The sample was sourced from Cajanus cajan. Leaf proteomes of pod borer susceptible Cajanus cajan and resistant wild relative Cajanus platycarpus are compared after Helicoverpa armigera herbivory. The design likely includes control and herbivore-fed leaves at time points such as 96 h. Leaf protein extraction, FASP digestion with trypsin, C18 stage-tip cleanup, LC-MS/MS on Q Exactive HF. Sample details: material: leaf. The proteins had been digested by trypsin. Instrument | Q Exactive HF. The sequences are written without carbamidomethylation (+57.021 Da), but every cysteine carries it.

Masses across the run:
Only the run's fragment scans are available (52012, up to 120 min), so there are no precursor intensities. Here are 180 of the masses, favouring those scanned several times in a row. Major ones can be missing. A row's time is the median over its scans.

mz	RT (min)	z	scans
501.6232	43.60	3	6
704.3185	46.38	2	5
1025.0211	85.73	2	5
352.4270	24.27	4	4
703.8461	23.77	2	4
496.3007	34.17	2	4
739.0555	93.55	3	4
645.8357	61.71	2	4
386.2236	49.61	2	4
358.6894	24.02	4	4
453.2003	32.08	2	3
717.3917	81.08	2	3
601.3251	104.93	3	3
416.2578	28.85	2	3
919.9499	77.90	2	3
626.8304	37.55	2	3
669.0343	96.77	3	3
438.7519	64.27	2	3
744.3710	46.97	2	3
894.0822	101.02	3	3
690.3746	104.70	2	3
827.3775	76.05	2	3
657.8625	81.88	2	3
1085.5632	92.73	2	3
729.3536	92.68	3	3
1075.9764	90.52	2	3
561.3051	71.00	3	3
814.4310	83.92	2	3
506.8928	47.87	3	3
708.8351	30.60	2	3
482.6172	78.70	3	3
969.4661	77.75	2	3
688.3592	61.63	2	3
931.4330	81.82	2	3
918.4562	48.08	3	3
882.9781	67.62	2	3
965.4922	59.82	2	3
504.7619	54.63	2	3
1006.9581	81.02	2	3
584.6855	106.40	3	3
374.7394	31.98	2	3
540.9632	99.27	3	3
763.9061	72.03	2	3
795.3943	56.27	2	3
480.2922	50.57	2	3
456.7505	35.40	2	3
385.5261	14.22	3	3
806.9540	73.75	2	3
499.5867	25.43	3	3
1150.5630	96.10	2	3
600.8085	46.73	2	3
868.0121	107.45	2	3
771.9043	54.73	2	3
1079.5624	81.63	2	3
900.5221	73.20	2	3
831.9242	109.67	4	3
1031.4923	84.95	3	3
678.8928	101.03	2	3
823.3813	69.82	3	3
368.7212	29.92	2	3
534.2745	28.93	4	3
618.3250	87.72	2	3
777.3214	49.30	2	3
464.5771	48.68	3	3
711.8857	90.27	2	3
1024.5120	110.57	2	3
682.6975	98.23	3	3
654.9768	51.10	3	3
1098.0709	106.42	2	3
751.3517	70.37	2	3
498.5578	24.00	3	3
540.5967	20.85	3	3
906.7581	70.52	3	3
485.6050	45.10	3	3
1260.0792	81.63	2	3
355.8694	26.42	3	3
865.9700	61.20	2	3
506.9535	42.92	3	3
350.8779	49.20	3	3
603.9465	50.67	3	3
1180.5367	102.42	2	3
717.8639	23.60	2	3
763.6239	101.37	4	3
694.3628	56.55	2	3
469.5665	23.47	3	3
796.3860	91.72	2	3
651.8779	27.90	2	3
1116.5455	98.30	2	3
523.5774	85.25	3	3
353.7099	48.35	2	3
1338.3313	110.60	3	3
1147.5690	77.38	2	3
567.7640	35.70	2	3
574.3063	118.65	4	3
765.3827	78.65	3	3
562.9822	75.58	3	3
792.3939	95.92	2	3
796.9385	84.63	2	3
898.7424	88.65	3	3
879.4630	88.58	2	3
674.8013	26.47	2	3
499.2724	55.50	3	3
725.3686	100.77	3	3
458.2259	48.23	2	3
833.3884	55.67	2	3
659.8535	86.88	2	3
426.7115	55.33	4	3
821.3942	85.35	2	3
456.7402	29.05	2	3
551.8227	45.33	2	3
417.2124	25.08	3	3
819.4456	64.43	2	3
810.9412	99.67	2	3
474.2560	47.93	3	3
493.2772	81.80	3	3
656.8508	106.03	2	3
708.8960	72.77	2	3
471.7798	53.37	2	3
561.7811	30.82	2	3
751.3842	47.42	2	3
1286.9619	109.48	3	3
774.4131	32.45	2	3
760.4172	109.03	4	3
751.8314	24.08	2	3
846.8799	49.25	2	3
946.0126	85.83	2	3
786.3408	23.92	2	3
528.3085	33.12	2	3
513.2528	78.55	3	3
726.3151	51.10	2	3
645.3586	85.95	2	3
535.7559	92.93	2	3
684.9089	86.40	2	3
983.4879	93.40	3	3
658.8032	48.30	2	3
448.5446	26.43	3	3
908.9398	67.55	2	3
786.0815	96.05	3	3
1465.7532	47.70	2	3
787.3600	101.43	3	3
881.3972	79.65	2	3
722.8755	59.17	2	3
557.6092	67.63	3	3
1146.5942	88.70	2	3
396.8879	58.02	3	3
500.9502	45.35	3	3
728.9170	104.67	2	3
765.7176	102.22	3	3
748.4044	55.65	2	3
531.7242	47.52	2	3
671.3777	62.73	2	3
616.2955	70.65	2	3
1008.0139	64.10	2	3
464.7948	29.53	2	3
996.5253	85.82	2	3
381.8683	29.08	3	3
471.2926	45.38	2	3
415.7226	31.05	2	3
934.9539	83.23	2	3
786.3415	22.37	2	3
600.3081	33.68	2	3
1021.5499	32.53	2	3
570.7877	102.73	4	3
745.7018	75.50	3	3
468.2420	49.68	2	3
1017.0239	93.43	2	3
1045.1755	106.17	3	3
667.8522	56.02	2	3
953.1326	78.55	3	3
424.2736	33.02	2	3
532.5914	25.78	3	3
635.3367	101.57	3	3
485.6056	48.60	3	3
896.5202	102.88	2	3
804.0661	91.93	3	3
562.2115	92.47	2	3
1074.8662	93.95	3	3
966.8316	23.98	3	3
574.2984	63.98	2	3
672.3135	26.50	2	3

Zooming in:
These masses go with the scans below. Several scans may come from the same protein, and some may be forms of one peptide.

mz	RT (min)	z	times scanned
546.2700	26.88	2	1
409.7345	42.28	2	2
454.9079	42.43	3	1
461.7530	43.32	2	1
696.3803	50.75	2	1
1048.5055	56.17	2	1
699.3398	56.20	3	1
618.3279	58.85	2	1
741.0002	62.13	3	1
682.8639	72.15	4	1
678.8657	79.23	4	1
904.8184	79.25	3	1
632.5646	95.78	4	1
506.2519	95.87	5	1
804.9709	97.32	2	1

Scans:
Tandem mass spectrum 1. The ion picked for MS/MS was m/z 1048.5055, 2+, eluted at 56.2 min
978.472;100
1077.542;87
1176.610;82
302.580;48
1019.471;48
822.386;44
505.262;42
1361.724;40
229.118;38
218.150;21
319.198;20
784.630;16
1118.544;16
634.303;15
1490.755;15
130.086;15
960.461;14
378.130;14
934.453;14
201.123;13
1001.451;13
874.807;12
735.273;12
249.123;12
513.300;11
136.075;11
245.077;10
Peak assignments:
218.150 → y2
319.198 → y3
505.262 → y5
634.303 → y6
822.386 → y8
978.472 → y10
1077.542 → y11
1176.610 → y12
1361.724 → y14
1490.755 → y15
934.453 → y18 2+
229.118 → b2
1019.471 → b9
1118.544 → b10
130.086 → y1-NH3
960.461 → y10-H2O
1001.451 → b9-H2O
201.123 → a2
245.077 → int. DE
378.130 → int. FDD
Proposed peptides:
* VEFDDEGKVVGVTSEGETAK	secure, 99%

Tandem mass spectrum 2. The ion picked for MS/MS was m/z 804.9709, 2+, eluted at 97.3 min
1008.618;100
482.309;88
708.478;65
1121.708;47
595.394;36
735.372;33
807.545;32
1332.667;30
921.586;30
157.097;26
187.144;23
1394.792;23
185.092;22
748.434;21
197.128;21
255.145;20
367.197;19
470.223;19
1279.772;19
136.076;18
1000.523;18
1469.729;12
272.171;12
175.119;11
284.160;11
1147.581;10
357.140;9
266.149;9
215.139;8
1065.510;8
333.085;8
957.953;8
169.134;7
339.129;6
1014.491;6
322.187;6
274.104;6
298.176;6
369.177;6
Peak assignments:
175.119 → y1
272.171 → y2
482.309 → y4
595.394 → y5
708.478 → y6
807.545 → y7
921.586 → y8
1008.618 → y9
1121.708 → y10
1279.772 → y12
1394.792 → y13
748.434 → y14 2+
215.139 → b2
255.145 → y2-NH3
197.128 → b2-H2O
369.177 → b4-H2O
470.223 → b5-H2O
187.144 → a2
274.104 → int. TDG
Proposed peptides:
* LTDGTLSNVLLPLPR	secure, 99%
Probably mixed in: SPVTICGDIHGQFHDLAELFR/3 at m/z 804.73, with b2 185.092, b3 284.160, y2 322.187, y8 1000.523, y9 1147.581, y11 1332.667, y12 1469.729

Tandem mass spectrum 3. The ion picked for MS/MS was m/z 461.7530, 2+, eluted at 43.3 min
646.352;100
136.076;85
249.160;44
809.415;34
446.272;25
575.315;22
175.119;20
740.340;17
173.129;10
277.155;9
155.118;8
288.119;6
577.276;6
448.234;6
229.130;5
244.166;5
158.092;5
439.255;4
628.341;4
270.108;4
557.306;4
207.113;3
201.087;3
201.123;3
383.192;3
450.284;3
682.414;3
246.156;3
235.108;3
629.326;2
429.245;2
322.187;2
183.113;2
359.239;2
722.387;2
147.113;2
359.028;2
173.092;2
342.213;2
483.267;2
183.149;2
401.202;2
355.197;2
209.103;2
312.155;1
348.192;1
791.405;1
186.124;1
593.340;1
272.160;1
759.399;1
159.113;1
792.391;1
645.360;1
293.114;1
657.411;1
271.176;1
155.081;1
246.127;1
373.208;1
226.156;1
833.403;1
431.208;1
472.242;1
Peak assignments:
175.119 → y1
246.156 → y2
359.239 → y3
446.272 → y4
575.315 → y5
646.352 → y6
809.415 → y7
277.155 → b2
348.192 → b3
158.092 → y1-NH3
229.130 → y2-NH3
342.213 → y3-NH3
429.245 → y4-NH3
557.306 → y5-H2O
628.341 → y6-H2O
629.326 → y6-NH3
791.405 → y7-H2O
792.391 → y7-NH3
249.160 → a2
173.092 → int. AE-CO
173.129 → int. SL-CO
183.113 → int. SL-H2O
201.087 → int. AE
201.123 → int. SL
207.113 → int. YA-CO
235.108 → int. YA
270.108 → int. AES-H2O
272.160 → int. SLA
288.119 → int. AES
401.202 → int. AESL
136.076 → immonium Y
Proposed peptides:
* LYAESLAR	favoured, 80%
* IYAESLAR	outside chance, 15%

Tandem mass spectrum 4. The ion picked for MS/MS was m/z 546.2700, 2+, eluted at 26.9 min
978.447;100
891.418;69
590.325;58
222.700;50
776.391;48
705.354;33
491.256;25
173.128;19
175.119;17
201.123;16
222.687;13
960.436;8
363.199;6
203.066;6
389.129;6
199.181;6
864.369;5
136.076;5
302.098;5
Peak assignments:
175.119 → y1
363.199 → y3
491.256 → y4
590.325 → y5
705.354 → y6
776.391 → y7
891.418 → y8
978.447 → y9
201.123 → b2
960.436 → y9-H2O
173.128 → a2
203.066 → int. SD
302.098 → int. DAD
389.129 → int. SDAD
Proposed peptides:
* ISDADVQTSR	secure, 99%

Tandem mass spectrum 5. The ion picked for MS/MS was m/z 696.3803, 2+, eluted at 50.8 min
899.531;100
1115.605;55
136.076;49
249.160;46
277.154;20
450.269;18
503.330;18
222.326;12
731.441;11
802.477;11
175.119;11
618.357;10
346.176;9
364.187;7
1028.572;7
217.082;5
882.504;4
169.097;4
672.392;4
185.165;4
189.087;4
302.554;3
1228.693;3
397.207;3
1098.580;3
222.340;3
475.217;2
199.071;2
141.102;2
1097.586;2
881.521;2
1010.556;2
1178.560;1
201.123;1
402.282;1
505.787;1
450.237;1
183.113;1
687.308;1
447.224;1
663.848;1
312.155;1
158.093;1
Peak assignments:
175.119 → y1
402.282 → y3
503.330 → y4
618.357 → y5
731.441 → y6
802.477 → y7
899.531 → y8
450.269 → y8 2+
1028.572 → y9
1115.605 → y10
1228.693 → y11
277.154 → b2
364.187 → b3
158.093 → y1-NH3
881.521 → y8-H2O
882.504 → y8-NH3
1010.556 → y9-H2O
505.787 → y9-H2O 2+
1097.586 → y10-H2O
1098.580 → y10-NH3
346.176 → b3-H2O
475.217 → b4-H2O
249.160 → a2
141.102 → int. PA-CO
169.097 → int. PA
183.113 → int. LS-H2O
189.087 → int. SE-CO
199.071 → int. SE-H2O
201.123 → int. LS
217.082 → int. SE
397.207 → int. PALD
136.076 → immonium Y
Proposed peptides:
* YLSEPALDTVKR	secure, 99%

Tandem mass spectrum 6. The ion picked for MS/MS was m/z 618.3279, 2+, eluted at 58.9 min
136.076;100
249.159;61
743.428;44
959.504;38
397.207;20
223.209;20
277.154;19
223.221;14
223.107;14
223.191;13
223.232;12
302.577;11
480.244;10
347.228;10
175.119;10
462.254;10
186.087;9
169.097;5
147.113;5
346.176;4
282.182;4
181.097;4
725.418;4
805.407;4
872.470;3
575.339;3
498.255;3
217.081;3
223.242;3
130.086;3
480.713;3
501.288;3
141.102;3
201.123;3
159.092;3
Compared with scan 5, this peptide measures about 156.10 Da lighter. Recurring here: that scan's b2. Moved by the same mass: scan 5's y4 to 347.228 (y3 here), y5 to 462.254 (y4 here), y6 to 575.339 (y5 here), y8 to 743.428 (y7 here), y9 to 872.470 (y8 here).
Peak assignments:
147.113 → y1
347.228 → y3
462.254 → y4
575.339 → y5
743.428 → y7
872.470 → y8
959.504 → y9
277.154 → b2
130.086 → y1-NH3
725.418 → y7-H2O
346.176 → b3-H2O
249.159 → a2
141.102 → int. PA-CO
169.097 → int. PA
201.123 → int. LS
217.081 → int. SE
282.182 → int. PAL
397.207 → int. PALD
498.255 → int. PALDT
136.076 → immonium Y
Proposed peptides:
* YLSEPALDTVK	secure, 99%

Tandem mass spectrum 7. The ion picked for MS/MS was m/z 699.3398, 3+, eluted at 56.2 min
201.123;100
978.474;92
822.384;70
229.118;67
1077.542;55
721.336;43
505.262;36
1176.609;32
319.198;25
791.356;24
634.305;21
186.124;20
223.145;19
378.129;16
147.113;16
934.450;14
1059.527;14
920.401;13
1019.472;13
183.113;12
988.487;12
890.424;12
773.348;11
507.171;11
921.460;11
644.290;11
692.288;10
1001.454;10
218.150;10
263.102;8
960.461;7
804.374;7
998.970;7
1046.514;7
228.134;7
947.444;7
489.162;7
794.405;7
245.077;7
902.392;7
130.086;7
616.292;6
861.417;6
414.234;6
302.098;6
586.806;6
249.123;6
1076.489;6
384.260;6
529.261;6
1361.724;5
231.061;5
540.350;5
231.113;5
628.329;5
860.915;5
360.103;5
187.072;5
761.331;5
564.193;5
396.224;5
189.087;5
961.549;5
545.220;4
Same neutral mass as scan 1, at another charge and at about the same time. The peaks in common include scan 1's y5, y6, y8, y10, y11, y12, y14 and y18 2+.
Peak assignments:
147.113 → y1
218.150 → y2
319.198 → y3
505.262 → y5
634.305 → y6
721.336 → y7
822.384 → y8
921.460 → y9
978.474 → y10
1077.542 → y11
1176.609 → y12
1361.724 → y14
860.915 → y17 2+
934.450 → y18 2+
998.970 → y19 2+
229.118 → b2
920.401 → b8
1019.472 → b9
130.086 → y1-NH3
616.292 → y6-H2O
804.374 → y8-H2O
960.461 → y10-H2O
1059.527 → y11-H2O
902.392 → b8-H2O
1001.454 → b9-H2O
201.123 → a2
186.124 → int. GK
187.072 → int. EG
189.087 → int. TS
231.061 → int. DD
245.077 → int. DE
263.102 → int. FD
302.098 → int. DEG
360.103 → int. DDE
378.129 → int. FDD
384.260 → int. GKVV
414.234 → int. EGKV
507.171 → int. EFDD
861.417 → y17 2+ M+1
Proposed peptides:
* VEFDDEGKVVGVTSEGETAK	secure, 99%

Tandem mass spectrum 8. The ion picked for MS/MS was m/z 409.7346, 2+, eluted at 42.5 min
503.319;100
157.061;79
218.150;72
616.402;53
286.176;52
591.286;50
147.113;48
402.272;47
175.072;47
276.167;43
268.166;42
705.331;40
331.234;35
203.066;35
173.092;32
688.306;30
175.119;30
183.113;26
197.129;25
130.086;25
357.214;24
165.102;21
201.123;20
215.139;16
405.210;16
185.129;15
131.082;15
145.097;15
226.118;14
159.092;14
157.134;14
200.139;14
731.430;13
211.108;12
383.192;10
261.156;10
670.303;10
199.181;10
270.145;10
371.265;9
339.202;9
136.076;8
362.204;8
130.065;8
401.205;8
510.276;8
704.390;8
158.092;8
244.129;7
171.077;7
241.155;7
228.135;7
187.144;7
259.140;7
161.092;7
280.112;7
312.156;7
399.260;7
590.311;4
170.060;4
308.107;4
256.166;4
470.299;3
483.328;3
Peak assignments:
147.113 → y1
218.150 → y2
331.234 → y3
402.272 → y4
503.319 → y5
616.402 → y6
731.430 → y7
203.066 → b2
130.086 → y1-NH3
200.139 → y2-H2O
201.123 → y2-NH3
357.214 → y7-H2O 2+
175.072 → a2
256.166 → int. ALA
268.166 → int. ITA-H2O
286.176 → int. ITA
399.260 → int. ITAL
401.205 → int. DITA
Proposed peptides:
* SDITALAK	secure, 99%

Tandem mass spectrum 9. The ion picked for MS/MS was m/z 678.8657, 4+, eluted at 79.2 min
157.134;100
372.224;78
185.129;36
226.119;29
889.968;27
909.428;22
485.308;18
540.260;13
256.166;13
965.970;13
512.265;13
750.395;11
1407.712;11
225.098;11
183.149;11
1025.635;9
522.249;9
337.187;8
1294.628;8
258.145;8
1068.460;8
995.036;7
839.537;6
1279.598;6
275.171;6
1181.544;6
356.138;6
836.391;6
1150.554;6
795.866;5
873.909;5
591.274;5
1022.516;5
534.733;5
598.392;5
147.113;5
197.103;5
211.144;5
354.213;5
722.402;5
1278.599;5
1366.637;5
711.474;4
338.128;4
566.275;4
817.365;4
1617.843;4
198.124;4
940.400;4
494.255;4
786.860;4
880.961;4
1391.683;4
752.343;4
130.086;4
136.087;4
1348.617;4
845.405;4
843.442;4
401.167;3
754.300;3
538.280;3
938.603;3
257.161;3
Peak assignments:
147.113 → y1
275.171 → y2
372.224 → y3
485.308 → y4
598.392 → y5
711.474 → y6
839.537 → y7
938.603 → y8
1025.635 → y9
889.968 → y16 2+
995.036 → y18 2+
843.442 → y23 3+
185.129 → b2
256.166 → b3
130.086 → y1-NH3
257.161 → y2-H2O
258.145 → y2-NH3
354.213 → y3-H2O
880.961 → y16-H2O 2+
157.134 → a2
183.149 → int. PI-CO
197.103 → int. SH-CO
198.124 → int. PQ-CO
211.144 → int. PI
225.098 → int. SH
226.119 → int. PQ
338.128 → int. MSH-H2O
356.138 → int. MSH
401.167 → int. PSTD
Proposed peptides:
* AIAIMSHPIPSTDESHSVQIILPQK	secure, 99%

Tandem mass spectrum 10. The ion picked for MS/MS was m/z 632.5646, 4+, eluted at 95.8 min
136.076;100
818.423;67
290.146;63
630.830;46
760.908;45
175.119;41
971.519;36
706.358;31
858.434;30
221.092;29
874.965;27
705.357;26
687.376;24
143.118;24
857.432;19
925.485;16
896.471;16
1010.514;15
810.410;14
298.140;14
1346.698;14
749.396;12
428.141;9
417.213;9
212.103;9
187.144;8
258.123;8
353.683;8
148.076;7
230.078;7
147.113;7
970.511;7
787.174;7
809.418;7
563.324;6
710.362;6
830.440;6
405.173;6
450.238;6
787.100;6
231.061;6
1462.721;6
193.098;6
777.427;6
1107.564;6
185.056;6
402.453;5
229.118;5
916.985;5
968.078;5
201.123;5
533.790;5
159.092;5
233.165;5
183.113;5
Peak assignments:
175.119 → y1
290.146 → y2
405.173 → y3
533.790 → y9 2+
630.830 → y11 2+
687.376 → y12 2+
760.908 → y13 2+
818.423 → y14 2+
874.965 → y15 2+
925.485 → y16 2+
221.092 → b2
809.418 → y14-H2O 2+
193.098 → a2
201.123 → int. LD-CO
229.118 → int. LD
230.078 → int. DN
231.061 → int. DD
136.076 → immonium Y
Proposed peptides:
* YGLDDNTIDFIGHALALHRDDR	secure, 99%

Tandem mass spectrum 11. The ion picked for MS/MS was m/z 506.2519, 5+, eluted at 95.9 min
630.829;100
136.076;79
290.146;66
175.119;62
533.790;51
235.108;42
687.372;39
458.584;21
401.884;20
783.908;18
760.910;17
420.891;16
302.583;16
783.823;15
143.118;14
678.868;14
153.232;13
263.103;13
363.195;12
The same neutral mass as scan 10, in a different charge state and at about the same time. Recurring here: that scan's y1, y2, y9 2+, y11 2+, y12 2+ and y13 2+.
Peak assignments:
175.119 → y1
290.146 → y2
533.790 → y9 2+
401.884 → y10 3+
630.829 → y11 2+
420.891 → y11 3+
687.372 → y12 2+
458.584 → y12 3+
760.910 → y13 2+
678.868 → y12-NH3 2+
235.108 → int. DF-CO
263.103 → int. DF
136.076 → immonium Y
Proposed peptides:
* YGLDDNTIDFIGHALALHRDDR	probable, 90%

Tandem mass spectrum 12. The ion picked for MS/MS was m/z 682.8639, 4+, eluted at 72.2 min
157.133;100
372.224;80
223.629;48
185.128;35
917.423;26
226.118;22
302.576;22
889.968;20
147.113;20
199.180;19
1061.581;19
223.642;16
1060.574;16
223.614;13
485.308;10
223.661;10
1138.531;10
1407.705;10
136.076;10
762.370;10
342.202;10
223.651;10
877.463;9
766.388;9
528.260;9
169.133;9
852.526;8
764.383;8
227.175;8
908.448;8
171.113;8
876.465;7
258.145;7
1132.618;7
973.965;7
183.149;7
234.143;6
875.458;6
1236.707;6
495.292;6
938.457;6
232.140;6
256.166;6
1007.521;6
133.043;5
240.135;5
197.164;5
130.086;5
Relative to scan 9, the neutral mass is about 15.99 Da heavier. Recurring here: that scan's b2, b3, y1, y3, y4 and y16 2+.
Peak assignments:
147.113 → y1
372.224 → y3
485.308 → y4
889.968 → y16 2+
185.128 → b2
256.166 → b3
130.086 → y1-NH3
258.145 → y2-NH3
157.133 → a2
Proposed peptides:
* AIAIM[+15.9949]SHPIPSTDESHSVQIILPQK	probable, 90%

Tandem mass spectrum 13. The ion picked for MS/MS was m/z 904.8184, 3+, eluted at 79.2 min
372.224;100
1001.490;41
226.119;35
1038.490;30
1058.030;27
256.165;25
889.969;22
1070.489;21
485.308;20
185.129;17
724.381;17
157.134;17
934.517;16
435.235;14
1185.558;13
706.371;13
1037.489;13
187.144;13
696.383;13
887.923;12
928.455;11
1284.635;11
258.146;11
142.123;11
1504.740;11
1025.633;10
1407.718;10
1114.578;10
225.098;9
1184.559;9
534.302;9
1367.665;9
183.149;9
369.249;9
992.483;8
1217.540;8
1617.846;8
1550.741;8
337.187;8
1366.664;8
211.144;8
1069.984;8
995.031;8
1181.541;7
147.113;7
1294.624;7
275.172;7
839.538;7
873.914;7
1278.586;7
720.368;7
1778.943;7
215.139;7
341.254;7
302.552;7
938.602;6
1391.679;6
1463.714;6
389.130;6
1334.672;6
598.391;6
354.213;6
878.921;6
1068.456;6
The same neutral mass as scan 9, at another charge and at about the same time. Recurring here: that scan's y3, y4, y5, y7, y8, y9, y16 2+ and y18 2+.
Peak assignments:
147.113 → y1
275.172 → y2
372.224 → y3
485.308 → y4
598.391 → y5
839.538 → y7
938.602 → y8
1025.633 → y9
1778.943 → y16
889.969 → y16 2+
995.031 → y18 2+
185.129 → b2
256.165 → b3
369.249 → b4
724.381 → b7
934.517 → b9
1334.672 → b13
1463.714 → b14
1550.741 → b15
887.923 → b17 2+
1001.490 → b19 2+
1058.030 → b20 2+
1114.578 → b21 2+
258.146 → y2-NH3
354.213 → y3-H2O
706.371 → b7-H2O
878.921 → b17-H2O 2+
928.455 → b18-H2O 2+
992.483 → b19-H2O 2+
157.134 → a2
341.254 → a4
696.383 → a7
183.149 → int. PI-CO
211.144 → int. PI
225.098 → int. SH
226.119 → int. PQ
Proposed peptides:
* AIAIMSHPIPSTDESHSVQIILPQK	secure, 99%
Probably mixed in: ITGDDAPGETWHM[+15.9949]VFSTEGEVPYR/3 at m/z 904.08, with b2 215.139, y3 435.235, y4 534.302, y6 720.368, y9 1037.489, y10 1184.559

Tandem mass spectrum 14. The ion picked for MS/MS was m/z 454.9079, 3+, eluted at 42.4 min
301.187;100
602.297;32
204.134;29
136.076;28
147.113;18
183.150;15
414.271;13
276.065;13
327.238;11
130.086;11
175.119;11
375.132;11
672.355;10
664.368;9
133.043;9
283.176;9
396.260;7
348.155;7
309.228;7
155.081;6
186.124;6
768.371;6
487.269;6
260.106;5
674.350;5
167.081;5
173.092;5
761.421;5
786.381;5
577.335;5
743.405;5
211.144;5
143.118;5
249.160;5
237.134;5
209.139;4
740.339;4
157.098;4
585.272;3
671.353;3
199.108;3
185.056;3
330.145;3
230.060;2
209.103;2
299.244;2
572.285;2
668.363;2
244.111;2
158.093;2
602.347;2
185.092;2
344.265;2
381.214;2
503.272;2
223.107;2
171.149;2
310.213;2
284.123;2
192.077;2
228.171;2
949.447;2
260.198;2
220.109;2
Peak assignments:
147.113 → y1
204.134 → y2
301.187 → y3
414.271 → y4
577.335 → y5
664.368 → y6
761.421 → y7
381.214 → y7 2+
228.171 → b2
327.238 → b3
487.269 → b4
602.297 → b5
786.381 → b7
949.447 → b8
130.086 → y1-NH3
186.124 → y2-H2O
283.176 → y3-H2O
396.260 → y4-H2O
743.405 → y7-H2O
211.144 → b2-NH3
309.228 → b3-H2O
310.213 → b3-NH3
585.272 → b5-NH3
768.371 → b7-H2O
299.244 → a3
155.081 → int. PG
157.098 → int. PS-CO
167.081 → int. PS-H2O
185.092 → int. PS
260.106 → int. VC
276.065 → int. CD
330.145 → int. PSY-H2O
348.155 → int. PSY
375.132 → int. VCD
133.043 → immonium C(cam)
136.076 → immonium Y
Proposed peptides:
* KVVCDPSYLPGK	secure, 99%

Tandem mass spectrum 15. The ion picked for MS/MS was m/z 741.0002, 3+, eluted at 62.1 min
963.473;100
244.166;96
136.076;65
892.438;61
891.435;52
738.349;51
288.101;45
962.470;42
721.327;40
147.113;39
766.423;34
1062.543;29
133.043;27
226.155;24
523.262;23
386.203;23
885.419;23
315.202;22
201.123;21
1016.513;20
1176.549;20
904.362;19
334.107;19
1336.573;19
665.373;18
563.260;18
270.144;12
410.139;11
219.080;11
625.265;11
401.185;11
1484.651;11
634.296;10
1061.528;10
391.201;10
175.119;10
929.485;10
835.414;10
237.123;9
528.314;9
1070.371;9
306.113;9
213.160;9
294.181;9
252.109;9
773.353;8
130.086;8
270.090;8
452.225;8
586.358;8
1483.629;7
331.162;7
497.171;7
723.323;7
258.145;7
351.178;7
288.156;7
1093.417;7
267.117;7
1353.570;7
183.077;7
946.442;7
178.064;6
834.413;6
Peak assignments:
147.113 → y1
244.166 → y2
315.202 → y3
528.314 → y5
665.373 → y6
766.423 → y7
929.485 → y8
1016.513 → y9
1176.549 → y10
1336.573 → y11
331.162 → b3
625.265 → b5
738.349 → b6
885.419 → b7
904.362 → b14 2+
130.086 → y1-NH3
226.155 → y2-H2O
721.327 → b6-NH3
252.109 → int. HN
334.107 → int. SDM
351.178 → int. HNV
410.139 → int. DMY
452.225 → int. THNV
497.171 → int. SDMY
133.043 → immonium C(cam)
136.076 → immonium Y
Proposed peptides:
* KSDMYLFCCSYTHNVAPK	secure, 99%
Probably mixed in: MSSLVAGLSACQQK/2 at m/z 740.37, with b2 219.080, b3 306.113, y4 563.260, y5 634.296, y7 834.413, y8 891.435, y9 962.470

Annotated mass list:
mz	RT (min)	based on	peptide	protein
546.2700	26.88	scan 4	ISDADVQTSR	5'-AMP-activated protein kinase subunit gamma-2 prkag (A0A151STI0)
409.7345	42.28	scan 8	SDITALAK	5'-AMP-activated protein kinase subunit gamma-2 prkag (A0A151STI0)
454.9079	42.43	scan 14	KVVCDPSYLPGK	Guanosine nucleotide diphosphate dissociation inhibitor (A0A151UC16)
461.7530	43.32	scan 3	LYAESLAR (I or L uncertain)	Guanosine nucleotide diphosphate dissociation inhibitor (A0A151UC16)
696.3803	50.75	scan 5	YLSEPALDTVKR	Guanosine nucleotide diphosphate dissociation inhibitor (A0A151UC16)
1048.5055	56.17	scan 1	VEFDDEGKVVGVTSEGETAK	Guanosine nucleotide diphosphate dissociation inhibitor (A0A151UC16)
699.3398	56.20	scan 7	VEFDDEGKVVGVTSEGETAK	Guanosine nucleotide diphosphate dissociation inhibitor (A0A151UC16)
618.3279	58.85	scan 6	YLSEPALDTVK	Guanosine nucleotide diphosphate dissociation inhibitor (A0A151UC16)
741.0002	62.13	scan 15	KSDMYLFCCSYTHNVAPK	Guanosine nucleotide diphosphate dissociation inhibitor (A0A151UC16)
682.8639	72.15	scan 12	AIAIM[+15.9949]SHPIPSTDESHSVQIILPQK	Guanosine nucleotide diphosphate dissociation inhibitor (A0A151UC16)
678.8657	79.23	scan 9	AIAIMSHPIPSTDESHSVQIILPQK	Guanosine nucleotide diphosphate dissociation inhibitor (A0A151UC16)
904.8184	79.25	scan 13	AIAIMSHPIPSTDESHSVQIILPQK	Guanosine nucleotide diphosphate dissociation inhibitor (A0A151UC16)
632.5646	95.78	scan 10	YGLDDNTIDFIGHALALHRDDR	Guanosine nucleotide diphosphate dissociation inhibitor (A0A151UC16)
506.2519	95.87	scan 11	YGLDDNTIDFIGHALALHRDDR	Guanosine nucleotide diphosphate dissociation inhibitor (A0A151UC16)
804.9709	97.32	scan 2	LTDGTLSNVLLPLPR	5'-AMP-activated protein kinase subunit gamma-2 prkag (A0A151STI0)

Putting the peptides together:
- Scans 1, 3, 5, 6, 7, 9, 10, 11, 12, 13, 14 and 15: 8 peptides of Guanosine nucleotide diphosphate dissociation inhibitor (KK1_021077, A0A151UC16). These scans cover residues 174-207, 210-217, 258-277, 280-291, 301-325 and 330-347 of its 444 residues.
- Scans 2, 4 and 8: 3 peptides of 5'-AMP-activated protein kinase subunit gamma-2 prkag (KK1_004359, A0A151STI0). These scans cover residues 134-158 and 392-399 of its 486 residues.